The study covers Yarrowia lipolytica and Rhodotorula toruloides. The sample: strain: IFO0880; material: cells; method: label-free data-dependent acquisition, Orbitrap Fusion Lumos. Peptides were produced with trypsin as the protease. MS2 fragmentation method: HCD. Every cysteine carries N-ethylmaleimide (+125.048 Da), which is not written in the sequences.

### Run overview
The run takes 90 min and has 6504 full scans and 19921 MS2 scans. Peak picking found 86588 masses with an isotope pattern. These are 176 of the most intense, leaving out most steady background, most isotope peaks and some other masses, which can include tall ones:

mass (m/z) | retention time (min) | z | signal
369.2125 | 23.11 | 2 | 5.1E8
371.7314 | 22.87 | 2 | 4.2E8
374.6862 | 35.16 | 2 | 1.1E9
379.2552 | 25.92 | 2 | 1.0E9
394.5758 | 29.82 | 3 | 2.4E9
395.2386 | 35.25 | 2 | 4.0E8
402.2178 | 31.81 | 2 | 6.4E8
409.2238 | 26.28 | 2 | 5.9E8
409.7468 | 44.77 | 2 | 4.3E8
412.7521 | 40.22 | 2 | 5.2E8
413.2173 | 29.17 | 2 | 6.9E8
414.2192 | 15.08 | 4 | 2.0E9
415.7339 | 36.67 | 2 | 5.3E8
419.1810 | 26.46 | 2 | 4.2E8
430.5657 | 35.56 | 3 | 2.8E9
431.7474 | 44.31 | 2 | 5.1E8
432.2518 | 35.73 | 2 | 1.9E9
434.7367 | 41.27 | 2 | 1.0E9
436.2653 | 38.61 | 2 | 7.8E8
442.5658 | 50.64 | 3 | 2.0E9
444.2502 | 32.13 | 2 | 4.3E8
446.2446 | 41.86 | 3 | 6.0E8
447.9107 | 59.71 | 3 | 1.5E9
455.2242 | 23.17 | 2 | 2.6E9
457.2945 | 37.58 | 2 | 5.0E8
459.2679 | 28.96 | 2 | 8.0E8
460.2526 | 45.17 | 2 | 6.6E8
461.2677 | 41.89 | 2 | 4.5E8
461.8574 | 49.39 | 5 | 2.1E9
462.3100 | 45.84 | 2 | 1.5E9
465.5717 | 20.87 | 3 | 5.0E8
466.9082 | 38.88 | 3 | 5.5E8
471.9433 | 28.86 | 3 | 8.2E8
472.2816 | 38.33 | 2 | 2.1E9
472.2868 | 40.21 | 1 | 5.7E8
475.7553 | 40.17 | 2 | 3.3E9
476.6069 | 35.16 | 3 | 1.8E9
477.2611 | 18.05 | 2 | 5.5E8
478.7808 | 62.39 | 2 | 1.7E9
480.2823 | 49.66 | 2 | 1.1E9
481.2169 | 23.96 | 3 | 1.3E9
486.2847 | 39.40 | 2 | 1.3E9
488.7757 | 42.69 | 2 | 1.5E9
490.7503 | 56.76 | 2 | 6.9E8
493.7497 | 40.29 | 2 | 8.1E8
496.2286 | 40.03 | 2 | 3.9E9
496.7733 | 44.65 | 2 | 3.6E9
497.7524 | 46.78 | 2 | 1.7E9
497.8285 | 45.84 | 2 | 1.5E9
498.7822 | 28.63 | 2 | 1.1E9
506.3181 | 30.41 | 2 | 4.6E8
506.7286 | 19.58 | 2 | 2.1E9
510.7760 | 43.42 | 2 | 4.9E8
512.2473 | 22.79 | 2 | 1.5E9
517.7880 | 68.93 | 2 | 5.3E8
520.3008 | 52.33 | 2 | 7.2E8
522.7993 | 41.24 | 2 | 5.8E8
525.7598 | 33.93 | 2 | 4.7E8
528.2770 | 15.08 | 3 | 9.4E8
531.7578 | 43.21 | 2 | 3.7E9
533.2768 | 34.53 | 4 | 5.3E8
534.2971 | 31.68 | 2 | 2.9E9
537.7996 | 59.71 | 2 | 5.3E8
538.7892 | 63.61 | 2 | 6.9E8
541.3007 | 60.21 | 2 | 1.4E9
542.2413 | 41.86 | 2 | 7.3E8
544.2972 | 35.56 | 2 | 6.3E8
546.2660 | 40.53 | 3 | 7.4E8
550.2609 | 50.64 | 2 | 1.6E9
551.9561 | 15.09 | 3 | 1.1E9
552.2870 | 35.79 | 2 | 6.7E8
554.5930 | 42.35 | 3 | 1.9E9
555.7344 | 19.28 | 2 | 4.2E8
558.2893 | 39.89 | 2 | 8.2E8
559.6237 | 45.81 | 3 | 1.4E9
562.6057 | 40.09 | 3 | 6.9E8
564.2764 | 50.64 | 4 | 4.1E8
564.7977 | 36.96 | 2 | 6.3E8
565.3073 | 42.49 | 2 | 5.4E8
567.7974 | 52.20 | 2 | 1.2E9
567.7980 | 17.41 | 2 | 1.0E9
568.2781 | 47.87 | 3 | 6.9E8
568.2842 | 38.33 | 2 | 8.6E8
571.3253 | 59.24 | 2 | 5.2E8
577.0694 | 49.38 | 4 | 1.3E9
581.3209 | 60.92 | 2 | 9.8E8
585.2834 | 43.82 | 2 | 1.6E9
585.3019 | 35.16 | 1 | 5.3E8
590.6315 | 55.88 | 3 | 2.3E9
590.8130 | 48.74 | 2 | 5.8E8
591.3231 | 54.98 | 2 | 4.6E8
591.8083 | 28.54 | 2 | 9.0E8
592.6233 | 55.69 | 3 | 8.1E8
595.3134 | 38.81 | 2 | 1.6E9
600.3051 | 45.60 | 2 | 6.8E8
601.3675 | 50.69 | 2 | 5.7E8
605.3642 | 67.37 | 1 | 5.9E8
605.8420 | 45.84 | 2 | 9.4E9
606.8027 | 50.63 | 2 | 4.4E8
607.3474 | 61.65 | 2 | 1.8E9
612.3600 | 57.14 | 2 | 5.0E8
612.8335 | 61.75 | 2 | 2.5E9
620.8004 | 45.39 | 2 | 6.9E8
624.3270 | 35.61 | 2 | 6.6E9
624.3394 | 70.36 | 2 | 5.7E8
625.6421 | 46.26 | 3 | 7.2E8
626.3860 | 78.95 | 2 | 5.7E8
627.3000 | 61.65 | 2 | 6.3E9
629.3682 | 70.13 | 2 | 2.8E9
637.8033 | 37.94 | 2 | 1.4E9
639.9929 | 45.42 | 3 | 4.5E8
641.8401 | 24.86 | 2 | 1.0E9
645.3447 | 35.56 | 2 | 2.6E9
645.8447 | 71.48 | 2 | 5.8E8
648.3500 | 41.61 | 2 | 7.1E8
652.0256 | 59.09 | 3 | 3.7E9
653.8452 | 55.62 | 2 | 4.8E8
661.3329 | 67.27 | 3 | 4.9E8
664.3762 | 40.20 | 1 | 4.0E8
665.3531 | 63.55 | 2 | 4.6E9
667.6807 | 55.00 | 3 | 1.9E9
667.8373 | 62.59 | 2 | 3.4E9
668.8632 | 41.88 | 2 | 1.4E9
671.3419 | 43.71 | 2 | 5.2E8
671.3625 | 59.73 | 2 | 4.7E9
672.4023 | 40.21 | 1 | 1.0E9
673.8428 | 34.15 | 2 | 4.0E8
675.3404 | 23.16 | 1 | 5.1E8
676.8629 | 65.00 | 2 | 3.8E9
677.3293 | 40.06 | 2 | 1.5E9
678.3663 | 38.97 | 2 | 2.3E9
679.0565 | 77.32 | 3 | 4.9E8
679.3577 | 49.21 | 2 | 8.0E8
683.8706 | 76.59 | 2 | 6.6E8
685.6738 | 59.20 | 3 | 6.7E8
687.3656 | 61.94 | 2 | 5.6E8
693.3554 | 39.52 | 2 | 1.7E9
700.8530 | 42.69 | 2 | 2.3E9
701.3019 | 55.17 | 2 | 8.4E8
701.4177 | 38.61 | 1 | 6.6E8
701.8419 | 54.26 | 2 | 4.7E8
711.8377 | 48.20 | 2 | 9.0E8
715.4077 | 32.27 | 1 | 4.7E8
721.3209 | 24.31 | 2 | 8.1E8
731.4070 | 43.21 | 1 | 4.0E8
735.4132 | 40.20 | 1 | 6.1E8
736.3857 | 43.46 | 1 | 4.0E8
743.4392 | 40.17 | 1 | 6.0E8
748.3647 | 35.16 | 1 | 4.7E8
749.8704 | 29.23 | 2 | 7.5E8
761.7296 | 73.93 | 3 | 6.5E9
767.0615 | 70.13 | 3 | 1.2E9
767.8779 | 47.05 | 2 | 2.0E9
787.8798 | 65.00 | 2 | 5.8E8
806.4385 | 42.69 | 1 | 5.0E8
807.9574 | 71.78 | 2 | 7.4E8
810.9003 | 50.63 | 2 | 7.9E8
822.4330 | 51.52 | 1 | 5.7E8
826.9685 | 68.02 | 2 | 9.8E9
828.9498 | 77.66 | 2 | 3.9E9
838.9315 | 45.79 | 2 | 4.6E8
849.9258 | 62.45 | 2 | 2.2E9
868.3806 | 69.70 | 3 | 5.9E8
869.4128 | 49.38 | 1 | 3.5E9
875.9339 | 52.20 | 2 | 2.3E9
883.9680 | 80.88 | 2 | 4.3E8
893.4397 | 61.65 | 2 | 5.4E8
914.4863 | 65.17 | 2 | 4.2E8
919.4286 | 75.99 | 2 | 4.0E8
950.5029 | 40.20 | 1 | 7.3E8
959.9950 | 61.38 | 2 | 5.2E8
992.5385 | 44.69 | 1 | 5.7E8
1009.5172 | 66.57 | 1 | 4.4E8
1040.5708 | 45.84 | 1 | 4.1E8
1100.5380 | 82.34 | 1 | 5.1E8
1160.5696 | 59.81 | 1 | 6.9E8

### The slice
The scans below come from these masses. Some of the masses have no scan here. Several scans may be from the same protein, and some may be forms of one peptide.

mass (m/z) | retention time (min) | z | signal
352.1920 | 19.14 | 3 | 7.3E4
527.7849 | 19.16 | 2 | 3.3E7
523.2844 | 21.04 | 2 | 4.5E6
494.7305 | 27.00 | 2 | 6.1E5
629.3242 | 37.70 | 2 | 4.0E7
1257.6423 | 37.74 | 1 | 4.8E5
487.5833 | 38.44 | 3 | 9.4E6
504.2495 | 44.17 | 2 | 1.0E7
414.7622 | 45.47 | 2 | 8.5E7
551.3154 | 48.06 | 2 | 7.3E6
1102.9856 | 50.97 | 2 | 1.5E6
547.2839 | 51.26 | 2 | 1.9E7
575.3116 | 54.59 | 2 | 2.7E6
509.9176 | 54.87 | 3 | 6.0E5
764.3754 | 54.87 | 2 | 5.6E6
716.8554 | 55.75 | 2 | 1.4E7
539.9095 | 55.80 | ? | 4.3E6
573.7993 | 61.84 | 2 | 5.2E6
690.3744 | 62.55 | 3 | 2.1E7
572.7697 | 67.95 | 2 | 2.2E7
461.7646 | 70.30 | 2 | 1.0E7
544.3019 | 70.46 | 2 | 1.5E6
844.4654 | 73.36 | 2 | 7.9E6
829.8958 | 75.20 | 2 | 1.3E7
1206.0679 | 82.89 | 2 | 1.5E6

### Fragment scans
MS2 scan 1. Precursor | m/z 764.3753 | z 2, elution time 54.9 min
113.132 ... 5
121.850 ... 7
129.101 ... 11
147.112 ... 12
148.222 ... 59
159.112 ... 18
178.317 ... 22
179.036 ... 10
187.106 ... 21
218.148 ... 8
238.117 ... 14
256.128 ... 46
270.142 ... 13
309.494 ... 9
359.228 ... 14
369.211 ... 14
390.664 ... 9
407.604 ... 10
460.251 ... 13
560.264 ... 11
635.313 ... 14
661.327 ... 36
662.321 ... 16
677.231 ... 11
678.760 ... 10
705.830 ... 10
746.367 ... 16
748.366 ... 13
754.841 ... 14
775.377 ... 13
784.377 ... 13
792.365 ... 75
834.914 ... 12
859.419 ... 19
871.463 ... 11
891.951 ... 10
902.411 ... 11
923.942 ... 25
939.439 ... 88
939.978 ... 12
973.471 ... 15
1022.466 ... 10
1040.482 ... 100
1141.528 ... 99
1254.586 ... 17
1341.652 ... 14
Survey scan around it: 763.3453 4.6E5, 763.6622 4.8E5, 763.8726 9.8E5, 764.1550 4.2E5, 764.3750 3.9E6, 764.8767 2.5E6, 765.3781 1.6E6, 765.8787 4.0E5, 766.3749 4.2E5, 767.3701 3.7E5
Assignment: VSSLTTFMNSGGQAK
Confidence: confident, 99%
Competing matches: nothing close
Protein: FGENESH: predicted gene_8.483 protein (FGENESH: predicted gene_8.483, A0A0K3CJD2)
What each peak is: {"y1": 147.112, "y2": 218.148, "y5": 460.251, "y7": 661.327, "y8": 792.365, "y9": 939.439, "y10": 1040.482, "y11": 1141.528, "y13": 1341.652, "b2": 187.106, "y1-H2O": 129.101, "y10-H2O": 1022.466, "y13-H2O 2+": 662.321, "y14-H2O 2+": 705.830, "b3-H2O": 256.128, "b4-H2O": 369.211, "a2": 159.112}

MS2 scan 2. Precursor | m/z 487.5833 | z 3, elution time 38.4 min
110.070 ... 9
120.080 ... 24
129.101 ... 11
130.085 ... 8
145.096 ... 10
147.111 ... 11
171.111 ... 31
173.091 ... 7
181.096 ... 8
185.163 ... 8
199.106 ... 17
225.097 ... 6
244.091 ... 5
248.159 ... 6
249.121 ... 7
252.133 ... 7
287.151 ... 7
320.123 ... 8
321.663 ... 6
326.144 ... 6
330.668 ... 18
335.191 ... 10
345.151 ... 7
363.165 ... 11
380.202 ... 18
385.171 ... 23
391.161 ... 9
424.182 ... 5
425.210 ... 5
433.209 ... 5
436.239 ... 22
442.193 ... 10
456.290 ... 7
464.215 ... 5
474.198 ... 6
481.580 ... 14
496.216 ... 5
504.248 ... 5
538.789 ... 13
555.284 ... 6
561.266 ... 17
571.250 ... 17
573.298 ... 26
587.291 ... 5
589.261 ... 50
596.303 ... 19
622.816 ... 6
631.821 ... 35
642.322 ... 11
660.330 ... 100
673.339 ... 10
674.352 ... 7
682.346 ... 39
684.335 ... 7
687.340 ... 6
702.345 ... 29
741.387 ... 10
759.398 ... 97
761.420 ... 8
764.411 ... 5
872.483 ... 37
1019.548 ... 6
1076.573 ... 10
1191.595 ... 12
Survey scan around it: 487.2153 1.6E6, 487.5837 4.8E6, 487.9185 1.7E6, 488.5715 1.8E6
Assignment: unidentified

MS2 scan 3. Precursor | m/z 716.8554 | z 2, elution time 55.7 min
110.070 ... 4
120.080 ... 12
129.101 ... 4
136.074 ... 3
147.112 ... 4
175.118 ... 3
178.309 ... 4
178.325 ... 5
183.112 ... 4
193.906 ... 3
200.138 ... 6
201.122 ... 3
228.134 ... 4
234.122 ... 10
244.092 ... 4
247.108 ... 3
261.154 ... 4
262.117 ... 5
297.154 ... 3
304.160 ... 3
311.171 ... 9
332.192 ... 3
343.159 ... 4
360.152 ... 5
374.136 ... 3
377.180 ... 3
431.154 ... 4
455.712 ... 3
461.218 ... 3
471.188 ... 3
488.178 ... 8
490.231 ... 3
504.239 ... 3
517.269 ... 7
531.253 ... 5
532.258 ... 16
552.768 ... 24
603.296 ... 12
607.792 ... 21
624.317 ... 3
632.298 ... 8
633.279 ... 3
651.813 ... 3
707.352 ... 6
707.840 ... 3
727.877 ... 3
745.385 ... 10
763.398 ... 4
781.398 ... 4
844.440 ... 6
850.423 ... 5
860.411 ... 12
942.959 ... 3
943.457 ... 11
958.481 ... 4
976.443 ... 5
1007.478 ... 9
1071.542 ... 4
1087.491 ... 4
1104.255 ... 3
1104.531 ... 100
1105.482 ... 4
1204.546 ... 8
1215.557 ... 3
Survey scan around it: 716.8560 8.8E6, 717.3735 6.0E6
Assignment: LSQPFDLDNAAGGK
Confidence: confident, 99%
Competing matches: nothing close
Protein: BY PROTMAP: gi|472581160|gb|EMS18909.1| nuclear pore complex protein Nup214 [Rhodosporidium toruloides NP11] gi|647402806|emb|CDR49007.1| RHTO0S22e01134g1_1 [Rhodosporidium toruloides] (FGENESH: predicted gene_15.166, A0A0K3CN15)
What each peak is: {"y1": 147.112, "y3": 261.154, "y4": 332.192, "y6": 517.269, "y7": 632.298, "y8": 745.385, "y9": 860.411, "y10": 1007.478, "y10 2+": 504.239, "y11": 1104.531, "y11 2+": 552.768, "b2": 201.122, "y1-H2O": 129.101, "y11-NH3": 1087.491, "y12-NH3": 1215.557, "y12-H2O 2+": 607.792, "b2-H2O": 183.112, "b3-H2O": 311.171, "p-H2O 2+": 707.840, "LDN internal": 343.159, "PFD internal": 360.152, "imm. F": 120.080}

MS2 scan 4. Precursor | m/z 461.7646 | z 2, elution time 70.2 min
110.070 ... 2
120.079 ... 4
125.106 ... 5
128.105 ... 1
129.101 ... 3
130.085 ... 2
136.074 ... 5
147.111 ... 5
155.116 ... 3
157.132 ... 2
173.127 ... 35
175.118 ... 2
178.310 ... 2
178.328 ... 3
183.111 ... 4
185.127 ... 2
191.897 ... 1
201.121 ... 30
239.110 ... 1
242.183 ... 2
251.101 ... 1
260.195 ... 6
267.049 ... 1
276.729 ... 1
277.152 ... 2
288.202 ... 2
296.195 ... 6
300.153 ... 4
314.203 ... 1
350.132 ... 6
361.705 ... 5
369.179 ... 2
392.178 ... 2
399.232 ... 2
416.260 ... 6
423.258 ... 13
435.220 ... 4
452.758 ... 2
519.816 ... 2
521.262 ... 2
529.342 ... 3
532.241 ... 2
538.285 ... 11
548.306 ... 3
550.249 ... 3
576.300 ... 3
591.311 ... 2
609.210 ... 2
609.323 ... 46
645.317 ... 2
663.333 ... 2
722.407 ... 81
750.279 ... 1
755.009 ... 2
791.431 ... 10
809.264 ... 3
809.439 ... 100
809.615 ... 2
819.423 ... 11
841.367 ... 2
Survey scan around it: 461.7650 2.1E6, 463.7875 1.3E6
Assignment: LSLADYLK
Confidence: confident, 99%
Competing matches: nothing close
Protein: FGENESH: predicted gene_8.483 protein (FGENESH: predicted gene_8.483, A0A0K3CJD2)
What each peak is: {"y1": 147.111, "y2": 260.195, "y3": 423.258, "y4": 538.285, "y5": 609.323, "y6": 722.407, "y6 2+": 361.705, "y7": 809.439, "b2": 201.121, "b3": 314.203, "b6": 663.333, "y1-H2O": 129.101, "y1-NH3": 130.085, "y4-NH3": 521.262, "y5-H2O": 591.311, "y7-H2O": 791.431, "b2-H2O": 183.111, "b3-H2O": 296.195, "b6-H2O": 645.317, "a2": 173.127, "p-H2O 2+": 452.758, "LA-CO internal": 157.132, "LA internal": 185.127, "YL internal": 277.152, "LAD internal": 300.153, "ADY internal": 350.132, "DYL internal": 392.178, "imm. Y": 136.074}

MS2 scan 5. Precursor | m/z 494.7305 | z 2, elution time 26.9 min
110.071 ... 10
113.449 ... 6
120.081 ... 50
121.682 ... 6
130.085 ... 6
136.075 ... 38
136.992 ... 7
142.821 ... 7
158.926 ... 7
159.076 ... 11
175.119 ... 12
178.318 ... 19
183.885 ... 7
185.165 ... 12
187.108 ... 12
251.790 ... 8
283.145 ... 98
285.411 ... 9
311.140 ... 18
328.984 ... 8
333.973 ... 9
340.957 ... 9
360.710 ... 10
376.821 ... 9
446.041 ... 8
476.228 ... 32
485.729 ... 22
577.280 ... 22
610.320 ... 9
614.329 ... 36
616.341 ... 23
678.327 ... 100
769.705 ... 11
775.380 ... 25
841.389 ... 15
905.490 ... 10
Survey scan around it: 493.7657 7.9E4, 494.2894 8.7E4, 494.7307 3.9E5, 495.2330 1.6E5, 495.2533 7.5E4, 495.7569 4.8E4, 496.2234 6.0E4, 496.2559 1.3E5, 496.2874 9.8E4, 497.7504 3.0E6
Assignment: FYTTPM(+15.99)GR
Confidence: probable, 90%
Competing matches: nothing close
Protein: Thiamine diphosphate-binding fold (AAT19DRAFT_15791, A0A2T0A4U6)
What each peak is: {"y1": 175.119, "y4": 476.228, "y5": 577.280, "y6": 678.327, "y7": 841.389, "b2": 311.140, "y6-CH4SO": 614.329, "a2": 283.145, "p-H2O 2+": 485.729, "imm. F": 120.081, "imm. Y": 136.075}

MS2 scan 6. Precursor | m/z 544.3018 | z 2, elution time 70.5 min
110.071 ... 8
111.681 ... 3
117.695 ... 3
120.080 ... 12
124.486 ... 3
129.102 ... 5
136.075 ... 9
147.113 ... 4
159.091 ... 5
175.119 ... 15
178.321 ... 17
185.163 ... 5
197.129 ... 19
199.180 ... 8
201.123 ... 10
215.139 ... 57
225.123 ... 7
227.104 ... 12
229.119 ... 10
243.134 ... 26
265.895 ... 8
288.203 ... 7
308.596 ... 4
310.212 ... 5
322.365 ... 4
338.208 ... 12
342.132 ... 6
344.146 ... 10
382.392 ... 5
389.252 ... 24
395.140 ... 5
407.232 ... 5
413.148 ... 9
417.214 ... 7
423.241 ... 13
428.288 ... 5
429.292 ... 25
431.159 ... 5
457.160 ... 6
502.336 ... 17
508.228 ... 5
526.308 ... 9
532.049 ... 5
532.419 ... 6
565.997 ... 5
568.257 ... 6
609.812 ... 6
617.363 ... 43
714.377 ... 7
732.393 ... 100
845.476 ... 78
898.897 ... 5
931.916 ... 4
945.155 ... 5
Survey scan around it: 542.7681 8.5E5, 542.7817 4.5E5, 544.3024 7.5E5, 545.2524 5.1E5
Assignment: LELDDLTLR
Confidence: confident, 98%
Competing matches: nothing close
Protein: BY PROTMAP: gi|472581160|gb|EMS18909.1| nuclear pore complex protein Nup214 [Rhodosporidium toruloides NP11] gi|647402806|emb|CDR49007.1| RHTO0S22e01134g1_1 [Rhodosporidium toruloides] (FGENESH: predicted gene_15.166, A0A0K3CN15)
What each peak is: {"y1": 175.119, "y2": 288.203, "y3": 389.252, "y4": 502.336, "y5": 617.363, "y6": 732.393, "y7": 845.476, "y7 2+": 423.241, "b2": 243.134, "y6-H2O": 714.377, "b2-H2O": 225.123, "b3-H2O": 338.208, "b5-H2O": 568.257, "a2": 215.139, "LD-CO internal": 201.123, "LD internal": 229.119, "LDD internal": 344.146}

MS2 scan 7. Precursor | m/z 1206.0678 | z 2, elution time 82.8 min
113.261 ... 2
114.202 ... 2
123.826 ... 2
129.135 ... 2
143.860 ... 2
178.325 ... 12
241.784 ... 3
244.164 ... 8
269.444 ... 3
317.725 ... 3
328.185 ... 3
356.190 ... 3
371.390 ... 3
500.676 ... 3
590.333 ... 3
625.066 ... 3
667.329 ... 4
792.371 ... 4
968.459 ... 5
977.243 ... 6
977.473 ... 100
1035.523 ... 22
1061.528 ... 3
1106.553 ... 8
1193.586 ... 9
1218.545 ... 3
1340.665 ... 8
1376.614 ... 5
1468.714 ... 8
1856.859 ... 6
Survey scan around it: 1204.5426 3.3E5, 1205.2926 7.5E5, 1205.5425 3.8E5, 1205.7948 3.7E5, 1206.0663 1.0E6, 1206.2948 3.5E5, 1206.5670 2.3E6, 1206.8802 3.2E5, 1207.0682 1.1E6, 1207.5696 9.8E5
Assignment: VDDQPPSGFGAFSAPSGGFGAFAPK
Confidence: probable, 90%
Competing matches: nothing close
Protein: BY PROTMAP: gi|472581160|gb|EMS18909.1| nuclear pore complex protein Nup214 [Rhodosporidium toruloides NP11] gi|647402806|emb|CDR49007.1| RHTO0S22e01134g1_1 [Rhodosporidium toruloides] (FGENESH: predicted gene_15.166, A0A0K3CN15)
What each peak is: {"y2": 244.164, "y6": 590.333, "y11": 1035.523, "y12": 1106.553, "y13": 1193.586, "y14": 1340.665, "y16": 1468.714, "y21 2+": 977.473, "b12": 1218.545, "b14": 1376.614, "y21-H2O 2+": 968.459}

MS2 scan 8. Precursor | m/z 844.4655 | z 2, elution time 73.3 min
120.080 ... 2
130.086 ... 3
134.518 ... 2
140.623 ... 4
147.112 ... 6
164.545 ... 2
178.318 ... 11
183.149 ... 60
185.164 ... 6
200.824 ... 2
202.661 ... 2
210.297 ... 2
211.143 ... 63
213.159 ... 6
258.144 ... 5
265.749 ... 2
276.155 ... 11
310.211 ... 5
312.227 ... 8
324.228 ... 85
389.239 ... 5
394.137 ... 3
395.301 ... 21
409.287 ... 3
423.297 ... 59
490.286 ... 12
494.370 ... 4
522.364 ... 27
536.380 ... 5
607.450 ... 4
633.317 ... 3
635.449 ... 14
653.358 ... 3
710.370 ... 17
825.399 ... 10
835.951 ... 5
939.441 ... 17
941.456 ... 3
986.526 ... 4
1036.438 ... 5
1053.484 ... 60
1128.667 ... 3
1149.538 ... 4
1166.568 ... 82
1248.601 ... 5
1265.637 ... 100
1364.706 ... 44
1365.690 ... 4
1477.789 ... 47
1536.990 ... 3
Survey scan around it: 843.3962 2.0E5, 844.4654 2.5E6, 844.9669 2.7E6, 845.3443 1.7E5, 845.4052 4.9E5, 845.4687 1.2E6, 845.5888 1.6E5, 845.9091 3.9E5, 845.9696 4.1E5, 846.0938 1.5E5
Assignment: PILVVLNNDGYTIEK
Confidence: confident, 99%
Competing matches: nothing close
Protein: Thiamine diphosphate-binding fold (AAT19DRAFT_15791, A0A2T0A4U6)
What each peak is: {"y1": 147.112, "y2": 276.155, "y3": 389.239, "y4": 490.286, "y6": 710.370, "y7": 825.399, "y8": 939.441, "y9": 1053.484, "y10": 1166.568, "y11": 1265.637, "y11 2+": 633.317, "y12": 1364.706, "y13": 1477.789, "b2": 211.143, "b3": 324.228, "b4": 423.297, "b5": 522.364, "b6": 635.449, "y1-NH3": 130.086, "y2-H2O": 258.144, "y10-NH3": 1149.538, "y11-NH3": 1248.601, "a2": 183.149, "a4": 395.301, "a5": 494.370, "a6": 607.450, "p-NH3 2+": 835.951, "LV-CO internal": 185.164, "LV internal": 213.159, "LVV internal": 312.227}

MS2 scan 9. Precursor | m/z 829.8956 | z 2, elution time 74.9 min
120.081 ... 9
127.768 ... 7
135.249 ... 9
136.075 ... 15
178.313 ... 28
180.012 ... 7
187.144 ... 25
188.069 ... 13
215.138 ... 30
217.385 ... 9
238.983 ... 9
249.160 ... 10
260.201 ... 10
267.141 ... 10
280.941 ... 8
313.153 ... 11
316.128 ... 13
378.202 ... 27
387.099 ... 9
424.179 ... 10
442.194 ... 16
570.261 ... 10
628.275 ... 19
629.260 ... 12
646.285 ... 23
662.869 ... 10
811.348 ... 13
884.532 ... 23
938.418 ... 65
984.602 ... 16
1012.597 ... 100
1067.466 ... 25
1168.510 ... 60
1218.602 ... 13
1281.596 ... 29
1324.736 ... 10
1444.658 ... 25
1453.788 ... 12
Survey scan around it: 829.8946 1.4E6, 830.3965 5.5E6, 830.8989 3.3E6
Assignment: TLYITEPACGFYR
Confidence: probable, 90%
Competing matches: nothing close
Protein: RHTO0S19e01706g1_1 (RHTO0S_19e01706g, A0A061BH28)
What each peak is: {"y7": 938.418, "y8": 1067.466, "y9": 1168.510, "y10": 1281.596, "y11": 1444.658, "b2": 215.138, "b3": 378.202, "a2": 187.144, "imm. F": 120.081, "imm. Y": 136.075}

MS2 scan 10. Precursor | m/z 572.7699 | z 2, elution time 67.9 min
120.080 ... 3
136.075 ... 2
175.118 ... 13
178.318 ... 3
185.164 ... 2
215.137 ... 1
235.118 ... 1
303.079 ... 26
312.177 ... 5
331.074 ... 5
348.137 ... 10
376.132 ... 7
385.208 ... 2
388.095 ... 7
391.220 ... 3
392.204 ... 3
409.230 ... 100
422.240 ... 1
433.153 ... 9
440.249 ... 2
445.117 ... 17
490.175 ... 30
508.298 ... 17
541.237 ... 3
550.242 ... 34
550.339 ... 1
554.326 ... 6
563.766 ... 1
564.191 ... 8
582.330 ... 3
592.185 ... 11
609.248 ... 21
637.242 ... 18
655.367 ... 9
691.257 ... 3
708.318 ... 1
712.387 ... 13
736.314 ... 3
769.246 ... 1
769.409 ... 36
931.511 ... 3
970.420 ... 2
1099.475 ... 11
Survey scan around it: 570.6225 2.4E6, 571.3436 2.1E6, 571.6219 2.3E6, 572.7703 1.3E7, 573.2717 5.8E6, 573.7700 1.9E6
Assignment: CFGGFVPHR
Confidence: confident, 99%
Competing matches: nothing close
Protein: FGENESH: predicted gene_8.483 protein (FGENESH: predicted gene_8.483, A0A0K3CJD2)
What each peak is: {"y1": 175.118, "y2": 312.177, "y3": 409.230, "y4": 508.298, "y5": 655.367, "y6": 712.387, "y7": 769.409, "y7 2+": 385.208, "b2": 376.132, "b3": 433.153, "b4": 490.175, "b5": 637.242, "b6": 736.314, "b8": 970.420, "y3-H2O": 391.220, "y3-NH3": 392.204, "a2": 348.137, "a5": 609.248, "a6": 708.318, "p-H2O 2+": 563.766, "PH internal": 235.118, "imm. F": 120.080}

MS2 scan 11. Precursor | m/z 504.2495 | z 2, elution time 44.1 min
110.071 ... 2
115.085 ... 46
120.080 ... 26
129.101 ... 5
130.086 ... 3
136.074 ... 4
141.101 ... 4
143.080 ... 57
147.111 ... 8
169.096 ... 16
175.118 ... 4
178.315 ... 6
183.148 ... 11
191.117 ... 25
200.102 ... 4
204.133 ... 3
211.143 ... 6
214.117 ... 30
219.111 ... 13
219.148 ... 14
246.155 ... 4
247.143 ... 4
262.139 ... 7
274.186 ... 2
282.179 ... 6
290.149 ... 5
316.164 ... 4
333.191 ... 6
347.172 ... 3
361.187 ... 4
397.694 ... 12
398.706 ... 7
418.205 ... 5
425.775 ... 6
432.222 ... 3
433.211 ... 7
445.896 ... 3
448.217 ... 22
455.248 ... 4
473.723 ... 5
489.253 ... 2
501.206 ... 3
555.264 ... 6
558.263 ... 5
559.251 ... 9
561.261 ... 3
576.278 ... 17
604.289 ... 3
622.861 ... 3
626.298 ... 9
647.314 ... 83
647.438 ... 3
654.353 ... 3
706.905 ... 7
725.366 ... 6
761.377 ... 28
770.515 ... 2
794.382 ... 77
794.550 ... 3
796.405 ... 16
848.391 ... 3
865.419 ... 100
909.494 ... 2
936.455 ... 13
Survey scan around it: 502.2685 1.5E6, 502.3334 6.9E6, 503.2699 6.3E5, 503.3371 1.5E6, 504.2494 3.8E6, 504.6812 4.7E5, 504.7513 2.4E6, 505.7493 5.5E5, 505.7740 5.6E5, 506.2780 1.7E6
Assignment: AAAFAQWDK
Confidence: confident, 99%
Competing matches: nothing close
Protein: Zinc finger, C2H2-type transcription factor (Rt10032_c13g5017, A0A511KKV2)
What each peak is: {"y1": 147.111, "y2": 262.139, "y3": 448.217, "y4": 576.278, "y5": 647.314, "y6": 794.382, "y6 2+": 397.694, "y7": 865.419, "y7 2+": 433.211, "y8": 936.455, "b2": 143.080, "b3": 214.117, "b4": 361.187, "b5": 432.222, "y1-H2O": 129.101, "y1-NH3": 130.086, "y4-H2O": 558.263, "y4-NH3": 559.251, "y7-NH3": 848.391, "a2": 115.085, "a4": 333.191, "AF-CO internal": 191.117, "AQ internal": 200.102, "AF internal": 219.111, "AAF internal": 290.149, "FAQ internal": 347.172, "AFAQ internal": 418.205, "AQWD internal": 501.206, "imm. F": 120.080}

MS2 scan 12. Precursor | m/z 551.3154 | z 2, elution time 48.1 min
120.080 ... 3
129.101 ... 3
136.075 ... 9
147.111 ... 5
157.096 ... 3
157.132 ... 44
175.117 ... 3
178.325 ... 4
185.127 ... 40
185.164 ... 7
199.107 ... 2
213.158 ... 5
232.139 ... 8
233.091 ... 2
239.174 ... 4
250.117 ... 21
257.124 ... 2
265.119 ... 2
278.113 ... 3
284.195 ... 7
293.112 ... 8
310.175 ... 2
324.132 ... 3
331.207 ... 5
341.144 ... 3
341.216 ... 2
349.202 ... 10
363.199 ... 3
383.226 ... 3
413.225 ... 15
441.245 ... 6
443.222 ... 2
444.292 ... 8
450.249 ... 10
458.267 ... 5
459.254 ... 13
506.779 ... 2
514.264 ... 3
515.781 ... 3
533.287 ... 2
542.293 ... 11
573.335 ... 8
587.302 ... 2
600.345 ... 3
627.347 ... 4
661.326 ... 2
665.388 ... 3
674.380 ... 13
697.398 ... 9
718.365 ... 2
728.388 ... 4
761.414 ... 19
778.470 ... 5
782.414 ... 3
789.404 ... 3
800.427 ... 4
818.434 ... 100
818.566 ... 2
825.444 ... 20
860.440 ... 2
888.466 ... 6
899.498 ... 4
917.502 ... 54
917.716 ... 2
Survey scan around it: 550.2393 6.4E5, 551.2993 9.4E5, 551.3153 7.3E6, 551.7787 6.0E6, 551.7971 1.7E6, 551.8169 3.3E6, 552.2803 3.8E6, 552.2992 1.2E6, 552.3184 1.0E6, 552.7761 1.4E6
Assignment: ALVGSTELVGR
Confidence: confident, 99%
Competing matches: nothing close
Protein: Proteophosphoglycan 5 (FGENESH: predicted gene_14.167, A0A0K3CU26)
What each peak is: {"y1": 175.117, "y2": 232.139, "y3": 331.207, "y4": 444.292, "y5": 573.335, "y6": 674.380, "y7": 761.414, "y8": 818.434, "y9": 917.502, "y9 2+": 459.254, "b2": 185.127, "b3": 284.195, "b4": 341.216, "y8-H2O": 800.427, "y9-H2O": 899.498, "y9-H2O 2+": 450.249, "a2": 157.132, "VG-CO internal": 129.101, "VG internal": 157.096, "LV-CO internal": 185.164, "LV internal": 213.158}

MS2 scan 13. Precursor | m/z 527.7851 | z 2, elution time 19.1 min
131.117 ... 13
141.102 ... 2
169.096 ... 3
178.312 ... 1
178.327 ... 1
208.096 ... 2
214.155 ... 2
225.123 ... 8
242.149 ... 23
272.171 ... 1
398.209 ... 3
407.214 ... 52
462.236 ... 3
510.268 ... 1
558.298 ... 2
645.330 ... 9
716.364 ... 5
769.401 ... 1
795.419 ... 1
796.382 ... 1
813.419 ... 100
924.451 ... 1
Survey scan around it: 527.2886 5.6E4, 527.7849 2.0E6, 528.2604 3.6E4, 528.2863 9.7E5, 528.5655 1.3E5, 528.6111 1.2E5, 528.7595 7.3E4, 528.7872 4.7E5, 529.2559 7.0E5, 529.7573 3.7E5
Assignment: LQPASNATPR
Confidence: confident, 99%
Competing matches: nothing close
Protein: BY PROTMAP: gi|472581160|gb|EMS18909.1| nuclear pore complex protein Nup214 [Rhodosporidium toruloides NP11] gi|647402806|emb|CDR49007.1| RHTO0S22e01134g1_1 [Rhodosporidium toruloides] (FGENESH: predicted gene_15.166, A0A0K3CN15)
What each peak is: {"y2": 272.171, "y5": 558.298, "y6": 645.330, "y7": 716.364, "y8": 813.419, "y8 2+": 407.214, "b2": 242.149, "y8-H2O 2+": 398.209, "y9-NH3": 924.451, "y9-H2O 2+": 462.236, "b2-NH3": 225.123, "a2": 214.155, "PA-CO internal": 141.102, "PA internal": 169.096}

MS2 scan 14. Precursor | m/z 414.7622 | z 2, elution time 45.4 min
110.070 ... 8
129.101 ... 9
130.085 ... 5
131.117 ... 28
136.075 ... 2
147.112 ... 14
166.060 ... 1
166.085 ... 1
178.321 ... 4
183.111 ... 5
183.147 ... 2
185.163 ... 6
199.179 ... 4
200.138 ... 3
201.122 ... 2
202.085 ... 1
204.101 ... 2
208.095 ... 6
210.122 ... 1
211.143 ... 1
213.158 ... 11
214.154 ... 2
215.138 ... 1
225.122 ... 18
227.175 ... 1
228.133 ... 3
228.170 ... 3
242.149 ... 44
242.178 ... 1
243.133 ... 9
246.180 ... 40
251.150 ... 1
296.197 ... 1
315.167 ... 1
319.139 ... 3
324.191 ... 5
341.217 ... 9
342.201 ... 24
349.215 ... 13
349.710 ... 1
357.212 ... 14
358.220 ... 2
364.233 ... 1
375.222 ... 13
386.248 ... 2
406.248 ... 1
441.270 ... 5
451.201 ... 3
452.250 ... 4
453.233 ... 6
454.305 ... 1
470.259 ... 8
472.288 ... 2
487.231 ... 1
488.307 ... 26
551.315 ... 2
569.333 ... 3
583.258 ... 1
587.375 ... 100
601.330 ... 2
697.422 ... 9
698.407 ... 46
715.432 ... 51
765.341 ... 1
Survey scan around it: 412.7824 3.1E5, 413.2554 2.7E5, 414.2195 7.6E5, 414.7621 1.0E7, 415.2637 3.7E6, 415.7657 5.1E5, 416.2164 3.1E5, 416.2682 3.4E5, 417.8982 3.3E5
Assignment: IQVLEVK
Confidence: probable, 95%
Competing matches: nothing close
Protein: Thiamine diphosphate-binding fold (AAT19DRAFT_15791, A0A2T0A4U6)
What each peak is: {"y1": 147.112, "y2": 246.180, "y3": 375.222, "y4": 488.307, "y5": 587.375, "y6": 715.432, "y6 2+": 358.220, "b2": 242.149, "b3": 341.217, "b4": 454.305, "y1-H2O": 129.101, "y1-NH3": 130.085, "y2-H2O": 228.170, "y3-H2O": 357.212, "y6-H2O": 697.422, "y6-NH3": 698.407, "y6-H2O 2+": 349.215, "y6-NH3 2+": 349.710, "b2-NH3": 225.122, "b3-NH3": 324.191, "a2": 214.154, "p-NH3 2+": 406.248, "VL-CO internal": 185.163, "QV-CO internal": 200.138, "VL internal": 213.158, "LE-CO internal": 215.138, "QV internal": 228.133, "LE internal": 243.133, "VLE internal": 342.201, "VLEV internal": 441.270, "QVLE internal": 470.259}

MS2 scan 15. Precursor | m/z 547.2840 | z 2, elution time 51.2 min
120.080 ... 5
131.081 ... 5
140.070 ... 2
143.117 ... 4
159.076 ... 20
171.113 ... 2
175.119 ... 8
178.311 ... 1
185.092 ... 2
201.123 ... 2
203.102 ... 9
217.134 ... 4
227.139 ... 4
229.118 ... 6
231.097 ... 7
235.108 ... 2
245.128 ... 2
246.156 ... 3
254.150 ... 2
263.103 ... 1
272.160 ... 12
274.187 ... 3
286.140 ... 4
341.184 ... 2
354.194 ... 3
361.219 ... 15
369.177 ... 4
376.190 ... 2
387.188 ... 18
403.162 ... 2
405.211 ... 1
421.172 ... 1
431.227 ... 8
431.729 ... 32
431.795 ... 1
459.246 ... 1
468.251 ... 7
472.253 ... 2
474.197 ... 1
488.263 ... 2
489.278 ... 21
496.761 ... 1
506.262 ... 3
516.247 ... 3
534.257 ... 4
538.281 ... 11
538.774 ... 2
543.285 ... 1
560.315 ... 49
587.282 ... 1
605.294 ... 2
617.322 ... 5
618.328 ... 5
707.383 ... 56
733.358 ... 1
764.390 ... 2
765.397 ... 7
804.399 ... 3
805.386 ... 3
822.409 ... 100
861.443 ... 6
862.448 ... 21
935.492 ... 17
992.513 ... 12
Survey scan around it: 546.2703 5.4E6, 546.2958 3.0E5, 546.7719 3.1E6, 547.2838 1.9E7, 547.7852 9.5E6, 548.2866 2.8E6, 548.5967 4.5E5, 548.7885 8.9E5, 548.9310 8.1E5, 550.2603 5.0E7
Assignment: TGLDFAQSVR
Confidence: confident, 99%
Competing matches: nothing close
Protein: BY PROTMAP: gi|472581160|gb|EMS18909.1| nuclear pore complex protein Nup214 [Rhodosporidium toruloides NP11] gi|647402806|emb|CDR49007.1| RHTO0S22e01134g1_1 [Rhodosporidium toruloides] (FGENESH: predicted gene_15.166, A0A0K3CN15)
What each peak is: {"y1": 175.119, "y2": 274.187, "y3": 361.219, "y4": 489.278, "y5": 560.315, "y6": 707.383, "y6 2+": 354.194, "y7": 822.409, "y8": 935.492, "y8 2+": 468.251, "y9": 992.513, "y9 2+": 496.761, "b2": 159.076, "b3": 272.160, "b4": 387.188, "b5": 534.257, "b6": 605.294, "b7": 733.358, "y4-NH3": 472.253, "y5-NH3": 543.285, "y7-H2O": 804.399, "y7-NH3": 805.386, "y8-H2O 2+": 459.246, "b3-H2O": 254.150, "b4-H2O": 369.177, "b5-H2O": 516.247, "b6-H2O": 587.282, "a2": 131.081, "a5": 506.262, "p-H2O 2+": 538.281, "p-NH3 2+": 538.774, "GL-CO internal": 143.117, "GL internal": 171.113, "LD-CO internal": 201.123, "LD internal": 229.118, "DF-CO internal": 235.108, "DF internal": 263.103, "GLD internal": 286.140, "imm. F": 120.080}

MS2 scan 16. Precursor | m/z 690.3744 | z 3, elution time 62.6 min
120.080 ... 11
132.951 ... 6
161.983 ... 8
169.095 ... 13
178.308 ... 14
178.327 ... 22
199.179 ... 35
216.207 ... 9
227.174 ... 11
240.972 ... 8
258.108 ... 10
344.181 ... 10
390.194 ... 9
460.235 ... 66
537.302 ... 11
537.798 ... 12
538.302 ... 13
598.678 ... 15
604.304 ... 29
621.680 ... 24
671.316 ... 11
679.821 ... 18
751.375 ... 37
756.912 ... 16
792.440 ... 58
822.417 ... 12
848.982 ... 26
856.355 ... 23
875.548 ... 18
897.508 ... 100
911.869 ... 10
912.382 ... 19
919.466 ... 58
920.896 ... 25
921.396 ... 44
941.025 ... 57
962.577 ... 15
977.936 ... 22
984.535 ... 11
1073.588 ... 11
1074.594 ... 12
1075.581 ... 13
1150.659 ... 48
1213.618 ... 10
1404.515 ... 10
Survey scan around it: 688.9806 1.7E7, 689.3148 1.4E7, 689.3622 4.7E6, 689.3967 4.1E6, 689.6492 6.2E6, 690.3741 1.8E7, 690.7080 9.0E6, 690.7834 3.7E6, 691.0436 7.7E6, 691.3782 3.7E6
Assignment: TSSPLAARPLGVPAFSSSAPR
Confidence: confident, 99%
Competing matches: nothing close
Protein: BY PROTMAP: gi|472581160|gb|EMS18909.1| nuclear pore complex protein Nup214 [Rhodosporidium toruloides NP11] gi|647402806|emb|CDR49007.1| RHTO0S22e01134g1_1 [Rhodosporidium toruloides] (FGENESH: predicted gene_15.166, A0A0K3CN15)
What each peak is: {"y6": 604.304, "y7": 751.375, "y8": 822.417, "y9": 919.466, "y9 2+": 460.235, "y15 2+": 756.912, "y16 2+": 792.440, "y17 2+": 848.982, "y18 2+": 897.508, "y18 3+": 598.678, "y19 2+": 941.025, "y20 2+": 984.535, "b12": 1150.659, "b3-H2O": 258.108, "imm. F": 120.080}

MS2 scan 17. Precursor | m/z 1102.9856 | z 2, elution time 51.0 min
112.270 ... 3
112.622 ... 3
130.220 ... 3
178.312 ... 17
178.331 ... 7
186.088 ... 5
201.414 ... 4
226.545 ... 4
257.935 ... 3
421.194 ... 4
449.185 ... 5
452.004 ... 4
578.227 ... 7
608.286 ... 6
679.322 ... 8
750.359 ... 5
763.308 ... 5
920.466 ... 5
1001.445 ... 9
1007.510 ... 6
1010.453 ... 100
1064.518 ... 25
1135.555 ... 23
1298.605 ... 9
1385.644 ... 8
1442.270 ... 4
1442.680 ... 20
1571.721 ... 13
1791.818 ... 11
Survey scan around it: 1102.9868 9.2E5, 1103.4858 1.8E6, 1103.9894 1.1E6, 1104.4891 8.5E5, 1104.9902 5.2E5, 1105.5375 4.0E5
Assignment: GQPMGYEGSYAGSGLAAQSMSR
Confidence: confident, 99%
Competing matches: nothing close
Protein: Vacuole protein (AAT19DRAFT_11054, A0A2S9ZX23)
What each peak is: {"y5": 608.286, "y6": 679.322, "y7": 750.359, "y9": 920.466, "y10": 1007.510, "y11": 1064.518, "y12": 1135.555, "y13": 1298.605, "y14": 1385.644, "y15": 1442.680, "y16": 1571.721, "y18": 1791.818, "y20 2+": 1010.453, "b2": 186.088, "b7": 763.308, "y20-H2O 2+": 1001.445, "PMGY internal": 449.185, "PMGYE internal": 578.227}

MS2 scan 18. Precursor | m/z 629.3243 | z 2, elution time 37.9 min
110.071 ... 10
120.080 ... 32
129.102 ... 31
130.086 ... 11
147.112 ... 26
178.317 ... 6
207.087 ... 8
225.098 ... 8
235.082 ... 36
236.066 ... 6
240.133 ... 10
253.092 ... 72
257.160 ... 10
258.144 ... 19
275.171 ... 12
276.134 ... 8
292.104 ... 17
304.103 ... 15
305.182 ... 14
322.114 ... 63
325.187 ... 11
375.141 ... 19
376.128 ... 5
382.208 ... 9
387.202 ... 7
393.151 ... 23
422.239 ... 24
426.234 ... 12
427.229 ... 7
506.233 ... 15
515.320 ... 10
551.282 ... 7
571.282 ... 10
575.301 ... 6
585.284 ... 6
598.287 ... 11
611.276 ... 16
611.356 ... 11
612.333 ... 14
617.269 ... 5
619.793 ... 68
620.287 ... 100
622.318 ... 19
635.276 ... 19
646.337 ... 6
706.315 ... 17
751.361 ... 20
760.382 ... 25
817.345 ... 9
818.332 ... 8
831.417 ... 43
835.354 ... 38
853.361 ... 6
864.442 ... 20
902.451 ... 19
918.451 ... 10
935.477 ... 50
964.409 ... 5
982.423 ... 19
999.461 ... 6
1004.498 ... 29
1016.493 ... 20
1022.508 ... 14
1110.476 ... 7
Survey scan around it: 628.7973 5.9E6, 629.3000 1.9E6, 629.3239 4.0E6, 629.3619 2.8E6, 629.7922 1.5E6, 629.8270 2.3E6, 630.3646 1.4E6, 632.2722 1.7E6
Assignment: AGLNAANADEIAK
Confidence: confident, 99%
Competing matches: nothing close
Protein: FGENESH: predicted gene_8.483 protein (FGENESH: predicted gene_8.483, A0A0K3CJD2)
What each peak is: {"y1": 147.112, "y5": 575.301, "y6": 646.337, "y7": 760.382, "y8": 831.417, "y9": 902.451, "y10": 1016.493, "b5": 427.229, "y1-H2O": 129.102, "y1-NH3": 130.086, "y10-NH3": 999.461, "y12-NH3 2+": 585.284}

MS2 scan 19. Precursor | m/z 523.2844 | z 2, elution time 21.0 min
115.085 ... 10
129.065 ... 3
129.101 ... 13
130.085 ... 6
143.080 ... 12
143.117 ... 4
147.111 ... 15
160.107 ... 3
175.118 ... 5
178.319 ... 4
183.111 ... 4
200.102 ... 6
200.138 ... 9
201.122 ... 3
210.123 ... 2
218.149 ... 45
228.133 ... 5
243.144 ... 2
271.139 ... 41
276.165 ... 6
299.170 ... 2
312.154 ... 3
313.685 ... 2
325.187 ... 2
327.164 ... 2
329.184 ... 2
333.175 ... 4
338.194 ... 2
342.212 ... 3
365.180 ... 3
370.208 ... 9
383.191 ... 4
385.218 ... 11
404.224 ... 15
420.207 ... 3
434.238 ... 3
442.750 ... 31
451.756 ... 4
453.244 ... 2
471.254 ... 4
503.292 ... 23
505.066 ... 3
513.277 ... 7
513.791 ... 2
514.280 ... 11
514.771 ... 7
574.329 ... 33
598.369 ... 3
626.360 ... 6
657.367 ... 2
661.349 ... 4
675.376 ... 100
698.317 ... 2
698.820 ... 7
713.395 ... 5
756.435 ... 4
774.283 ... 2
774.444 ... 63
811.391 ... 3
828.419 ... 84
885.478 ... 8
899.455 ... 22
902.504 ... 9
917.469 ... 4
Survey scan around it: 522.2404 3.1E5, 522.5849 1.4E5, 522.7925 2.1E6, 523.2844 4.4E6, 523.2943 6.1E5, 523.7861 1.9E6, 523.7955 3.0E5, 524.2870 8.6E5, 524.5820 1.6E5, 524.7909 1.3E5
Assignment: RIDQLSDAK
Confidence: probable, 95%
Competing matches: nothing close
Protein: BY PROTMAP: gi|472584707|gb|EMS22293.1| Zn(2)-C7 fungal-type transcription factor [Rhodosporidium toruloides NP11] (FGENESH: predicted gene_5.451, A0A0K3CEU7)
What each peak is: {"y1": 147.111, "y2": 218.149, "y3": 333.175, "y4": 420.207, "y6": 661.349, "b3": 385.218, "b4": 513.277, "b5": 626.360, "b5 2+": 313.685, "b6": 713.395, "b7": 828.419, "b8": 899.455, "y1-H2O": 129.101, "y1-NH3": 130.085, "y2-H2O": 200.138, "y2-NH3": 201.122, "b7-NH3": 811.391, "a5": 598.369, "p-H2O 2+": 514.280, "p-NH3 2+": 514.771}

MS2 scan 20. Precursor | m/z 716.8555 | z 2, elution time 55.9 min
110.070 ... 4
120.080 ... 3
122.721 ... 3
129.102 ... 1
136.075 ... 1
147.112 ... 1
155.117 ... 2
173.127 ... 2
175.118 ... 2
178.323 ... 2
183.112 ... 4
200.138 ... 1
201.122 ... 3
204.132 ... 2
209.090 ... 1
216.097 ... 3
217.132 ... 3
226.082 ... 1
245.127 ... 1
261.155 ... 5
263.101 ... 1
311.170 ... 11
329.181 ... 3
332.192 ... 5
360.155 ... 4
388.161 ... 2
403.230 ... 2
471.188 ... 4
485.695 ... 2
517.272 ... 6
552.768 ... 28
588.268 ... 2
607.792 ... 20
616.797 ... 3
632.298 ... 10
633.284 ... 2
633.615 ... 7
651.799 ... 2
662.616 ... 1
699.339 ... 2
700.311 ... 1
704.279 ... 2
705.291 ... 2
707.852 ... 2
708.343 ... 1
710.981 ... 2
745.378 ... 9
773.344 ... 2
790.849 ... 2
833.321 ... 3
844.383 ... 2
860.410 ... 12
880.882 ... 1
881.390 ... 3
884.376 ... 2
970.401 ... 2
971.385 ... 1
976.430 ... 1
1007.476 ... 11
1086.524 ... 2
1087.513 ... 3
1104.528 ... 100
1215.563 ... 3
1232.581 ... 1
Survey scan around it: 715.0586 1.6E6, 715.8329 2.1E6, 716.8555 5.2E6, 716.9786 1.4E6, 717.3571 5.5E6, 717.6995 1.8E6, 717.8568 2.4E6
The same precursor as scan 3 and at about the same time. The peaks in common include that scan's y4, y6, y7, y8, y9, y10, y11 and y11 2+.
Assignment: LSQPFDLDNAAGGK
Confidence: confident, 99%
Competing matches: nothing close
Protein: BY PROTMAP: gi|472581160|gb|EMS18909.1| nuclear pore complex protein Nup214 [Rhodosporidium toruloides NP11] gi|647402806|emb|CDR49007.1| RHTO0S22e01134g1_1 [Rhodosporidium toruloides] (FGENESH: predicted gene_15.166, A0A0K3CN15)
What each peak is: {"y1": 147.112, "y2": 204.132, "y3": 261.155, "y4": 332.192, "y5": 403.230, "y6": 517.272, "y7": 632.298, "y8": 745.378, "y9": 860.410, "y10": 1007.476, "y11": 1104.528, "y11 2+": 552.768, "y12": 1232.581, "y12 2+": 616.797, "b2": 201.122, "b3": 329.181, "y1-H2O": 129.102, "y11-H2O": 1086.524, "y11-NH3": 1087.513, "y12-NH3": 1215.563, "y12-H2O 2+": 607.792, "y13-NH3 2+": 651.799, "b2-H2O": 183.112, "b3-H2O": 311.170, "a2": 173.127, "p-H2O 2+": 707.852, "p-NH3 2+": 708.343, "SQ internal": 216.097, "PF-CO internal": 217.132, "PF internal": 245.127, "FD internal": 263.101, "PFD internal": 360.155, "PFDLD internal": 588.268, "imm. F": 120.080}

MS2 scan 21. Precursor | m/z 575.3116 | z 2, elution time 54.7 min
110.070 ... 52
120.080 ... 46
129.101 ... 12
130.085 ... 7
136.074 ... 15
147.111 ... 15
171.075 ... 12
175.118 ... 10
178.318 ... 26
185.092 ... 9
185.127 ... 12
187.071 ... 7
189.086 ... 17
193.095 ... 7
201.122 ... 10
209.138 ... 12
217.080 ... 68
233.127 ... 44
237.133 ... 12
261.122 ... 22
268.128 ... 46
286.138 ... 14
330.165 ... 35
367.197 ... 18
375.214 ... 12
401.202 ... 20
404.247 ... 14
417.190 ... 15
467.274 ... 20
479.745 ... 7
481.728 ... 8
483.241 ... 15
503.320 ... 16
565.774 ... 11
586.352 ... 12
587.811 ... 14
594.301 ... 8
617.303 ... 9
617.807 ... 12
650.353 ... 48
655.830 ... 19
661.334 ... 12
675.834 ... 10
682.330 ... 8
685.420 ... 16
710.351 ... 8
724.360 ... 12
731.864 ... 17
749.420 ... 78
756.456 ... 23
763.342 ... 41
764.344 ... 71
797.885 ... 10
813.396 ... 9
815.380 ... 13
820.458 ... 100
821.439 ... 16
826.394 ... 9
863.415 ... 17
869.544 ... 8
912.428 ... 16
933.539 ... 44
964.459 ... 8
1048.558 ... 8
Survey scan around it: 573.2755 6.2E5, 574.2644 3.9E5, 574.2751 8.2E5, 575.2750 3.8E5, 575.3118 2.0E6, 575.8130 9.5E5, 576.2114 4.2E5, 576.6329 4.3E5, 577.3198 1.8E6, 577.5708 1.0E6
Assignment: TDLAVM(+15.99)VGSLK
Confidence: confident, 99%
Competing matches: nothing close
Protein: Thiamine diphosphate-binding fold (AAT19DRAFT_15791, A0A2T0A4U6)
What each peak is: {"y1": 147.111, "y4": 404.247, "y5": 503.320, "y6": 650.353, "y7": 749.420, "y7 2+": 375.214, "y8": 820.458, "y9": 933.539, "y9 2+": 467.274, "y10": 1048.558, "b2": 217.080, "b3": 330.165, "b4": 401.202, "y1-H2O": 129.101, "y1-NH3": 130.085, "y6-CH4SO": 586.352, "y7-CH4SO": 685.420, "y8-CH4SO": 756.456, "y9-CH4SO": 869.544, "a2": 189.086}

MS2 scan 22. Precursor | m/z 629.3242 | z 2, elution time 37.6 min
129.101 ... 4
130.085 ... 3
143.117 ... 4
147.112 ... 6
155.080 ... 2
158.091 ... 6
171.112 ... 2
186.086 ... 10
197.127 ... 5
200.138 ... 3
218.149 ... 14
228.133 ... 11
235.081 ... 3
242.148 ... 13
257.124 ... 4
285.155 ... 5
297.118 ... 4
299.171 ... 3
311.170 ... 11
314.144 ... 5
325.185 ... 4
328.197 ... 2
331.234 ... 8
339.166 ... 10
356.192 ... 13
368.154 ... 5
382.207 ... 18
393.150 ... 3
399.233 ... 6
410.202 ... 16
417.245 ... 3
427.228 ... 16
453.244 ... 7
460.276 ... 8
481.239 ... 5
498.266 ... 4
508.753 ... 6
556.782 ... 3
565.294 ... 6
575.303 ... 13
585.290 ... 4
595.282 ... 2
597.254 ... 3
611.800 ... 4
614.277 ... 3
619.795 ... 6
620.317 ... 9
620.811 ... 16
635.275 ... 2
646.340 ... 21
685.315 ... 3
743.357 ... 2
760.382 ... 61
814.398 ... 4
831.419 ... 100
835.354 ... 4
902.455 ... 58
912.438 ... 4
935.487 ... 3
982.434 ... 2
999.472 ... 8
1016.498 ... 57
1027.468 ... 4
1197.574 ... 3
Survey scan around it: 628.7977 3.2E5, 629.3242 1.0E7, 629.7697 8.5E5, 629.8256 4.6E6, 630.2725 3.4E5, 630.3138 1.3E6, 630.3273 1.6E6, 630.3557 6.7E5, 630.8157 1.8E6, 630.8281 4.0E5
The same precursor as scan 18 and at about the same time. Shared peaks include scan 18's b5, y1, y5, y6, y7, y8, y9 and y10.
Assignment: AGLNAANADEIAK
Confidence: confident, 99%
Competing matches: nothing close
Protein: FGENESH: predicted gene_8.483 protein (FGENESH: predicted gene_8.483, A0A0K3CJD2)
What each peak is: {"y1": 147.112, "y2": 218.149, "y3": 331.234, "y4": 460.276, "y5": 575.303, "y6": 646.340, "y7": 760.382, "y8": 831.419, "y9": 902.455, "y10": 1016.498, "y10 2+": 508.753, "y11 2+": 565.294, "b3": 242.148, "b4": 356.192, "b5": 427.228, "b6": 498.266, "y1-H2O": 129.101, "y1-NH3": 130.085, "y2-H2O": 200.138, "y7-NH3": 743.357, "y8-NH3": 814.398, "y10-NH3": 999.472, "y11-NH3 2+": 556.782, "y12-NH3 2+": 585.290, "b4-NH3": 339.166, "b5-NH3": 410.202, "b6-NH3": 481.239, "b7-NH3": 595.282, "a4": 328.197, "a5": 399.233, "p-H2O 2+": 620.317, "p-NH3 2+": 620.811, "GL-CO internal": 143.117, "NA-CO internal": 158.091, "GL internal": 171.112, "NA internal": 186.086, "LN internal": 228.133, "NAA internal": 257.124, "GLN internal": 285.155, "LNA internal": 299.171}

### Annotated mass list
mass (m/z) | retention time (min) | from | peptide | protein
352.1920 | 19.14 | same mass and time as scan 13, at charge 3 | LQPASNATPR | BY PROTMAP: gi|472581160|gb|EMS18909.1| nuclear pore complex protein Nup214 [Rhodosporidium toruloides NP11] gi|647402806|emb|CDR49007.1| RHTO0S22e01134g1_1 [Rhodosporidium toruloides] (A0A0K3CN15)
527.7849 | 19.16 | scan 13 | LQPASNATPR | BY PROTMAP: gi|472581160|gb|EMS18909.1| nuclear pore complex protein Nup214 [Rhodosporidium toruloides NP11] gi|647402806|emb|CDR49007.1| RHTO0S22e01134g1_1 [Rhodosporidium toruloides] (A0A0K3CN15)
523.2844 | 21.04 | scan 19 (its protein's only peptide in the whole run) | RIDQLSDAK | BY PROTMAP: gi|472584707|gb|EMS22293.1| Zn(2)-C7 fungal-type transcription factor [Rhodosporidium toruloides NP11] (A0A0K3CEU7) (rests on one peptide)
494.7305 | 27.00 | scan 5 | FYTTPM(+15.99)GR | Thiamine diphosphate-binding fold (A0A2T0A4U6)
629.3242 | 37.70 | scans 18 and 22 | AGLNAANADEIAK | FGENESH: predicted gene_8.483 protein (A0A0K3CJD2)
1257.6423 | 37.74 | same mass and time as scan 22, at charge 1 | AGLNAANADEIAK | FGENESH: predicted gene_8.483 protein (A0A0K3CJD2)
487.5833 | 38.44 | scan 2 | unassigned | -
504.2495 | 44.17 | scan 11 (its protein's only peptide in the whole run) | AAAFAQWDK | Zinc finger, C2H2-type transcription factor (A0A511KKV2) (rests on one peptide)
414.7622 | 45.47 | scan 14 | IQVLEVK | Thiamine diphosphate-binding fold (A0A2T0A4U6)
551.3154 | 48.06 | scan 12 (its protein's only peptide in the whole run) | ALVGSTELVGR | Proteophosphoglycan 5 (A0A0K3CU26) (rests on one peptide)
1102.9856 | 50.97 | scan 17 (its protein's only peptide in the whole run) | GQPMGYEGSYAGSGLAAQSMSR | Vacuole protein (A0A2S9ZX23) (rests on one peptide)
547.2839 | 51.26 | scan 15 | TGLDFAQSVR | BY PROTMAP: gi|472581160|gb|EMS18909.1| nuclear pore complex protein Nup214 [Rhodosporidium toruloides NP11] gi|647402806|emb|CDR49007.1| RHTO0S22e01134g1_1 [Rhodosporidium toruloides] (A0A0K3CN15)
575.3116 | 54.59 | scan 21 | TDLAVM(+15.99)VGSLK | Thiamine diphosphate-binding fold (A0A2T0A4U6)
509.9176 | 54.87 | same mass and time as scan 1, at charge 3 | VSSLTTFMNSGGQAK | FGENESH: predicted gene_8.483 protein (A0A0K3CJD2)
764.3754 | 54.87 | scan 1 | VSSLTTFMNSGGQAK | FGENESH: predicted gene_8.483 protein (A0A0K3CJD2)
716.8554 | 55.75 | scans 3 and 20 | LSQPFDLDNAAGGK | BY PROTMAP: gi|472581160|gb|EMS18909.1| nuclear pore complex protein Nup214 [Rhodosporidium toruloides NP11] gi|647402806|emb|CDR49007.1| RHTO0S22e01134g1_1 [Rhodosporidium toruloides] (A0A0K3CN15)
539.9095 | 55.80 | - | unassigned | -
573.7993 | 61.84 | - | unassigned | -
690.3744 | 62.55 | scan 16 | TSSPLAARPLGVPAFSSSAPR | BY PROTMAP: gi|472581160|gb|EMS18909.1| nuclear pore complex protein Nup214 [Rhodosporidium toruloides NP11] gi|647402806|emb|CDR49007.1| RHTO0S22e01134g1_1 [Rhodosporidium toruloides] (A0A0K3CN15)
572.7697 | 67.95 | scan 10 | CFGGFVPHR | FGENESH: predicted gene_8.483 protein (A0A0K3CJD2)
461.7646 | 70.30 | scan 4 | LSLADYLK | FGENESH: predicted gene_8.483 protein (A0A0K3CJD2)
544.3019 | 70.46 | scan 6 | LELDDLTLR | BY PROTMAP: gi|472581160|gb|EMS18909.1| nuclear pore complex protein Nup214 [Rhodosporidium toruloides NP11] gi|647402806|emb|CDR49007.1| RHTO0S22e01134g1_1 [Rhodosporidium toruloides] (A0A0K3CN15)
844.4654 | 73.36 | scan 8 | PILVVLNNDGYTIEK | Thiamine diphosphate-binding fold (A0A2T0A4U6)
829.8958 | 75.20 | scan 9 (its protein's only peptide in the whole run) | TLYITEPACGFYR | RHTO0S19e01706g1_1 (A0A061BH28) (rests on one peptide)
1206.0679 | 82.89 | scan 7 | VDDQPPSGFGAFSAPSGGFGAFAPK | BY PROTMAP: gi|472581160|gb|EMS18909.1| nuclear pore complex protein Nup214 [Rhodosporidium toruloides NP11] gi|647402806|emb|CDR49007.1| RHTO0S22e01134g1_1 [Rhodosporidium toruloides] (A0A0K3CN15)

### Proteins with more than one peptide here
- Scans 1, 4, 10, 18 and 22: 4 peptides of FGENESH: predicted gene_8.483 protein (FGENESH: predicted gene_8.483, A0A0K3CJD2). These scans cover residues 120-134, 253-260, 372-380 and 389-401 of its 747 residues.
- Scans 3, 6, 7, 13, 15, 16 and 20: 6 peptides of BY PROTMAP: gi|472581160|gb|EMS18909.1| nuclear pore complex protein Nup214 [Rhodosporidium toruloides NP11] gi|647402806|emb|CDR49007.1| RHTO0S22e01134g1_1 [Rhodosporidium toruloides] (FGENESH: predicted gene_15.166, A0A0K3CN15). These scans cover residues 24-37, 699-708, 814-838, 1318-1338, 1659-1667 and 1673-1682 of its 2160 residues.
- Scans 5, 8, 14 and 21: 4 peptides of Thiamine diphosphate-binding fold (AAT19DRAFT_15791, A0A2T0A4U6). These scans cover residues 359-366, 397-407, 582-596 and 655-661 of its 684 residues.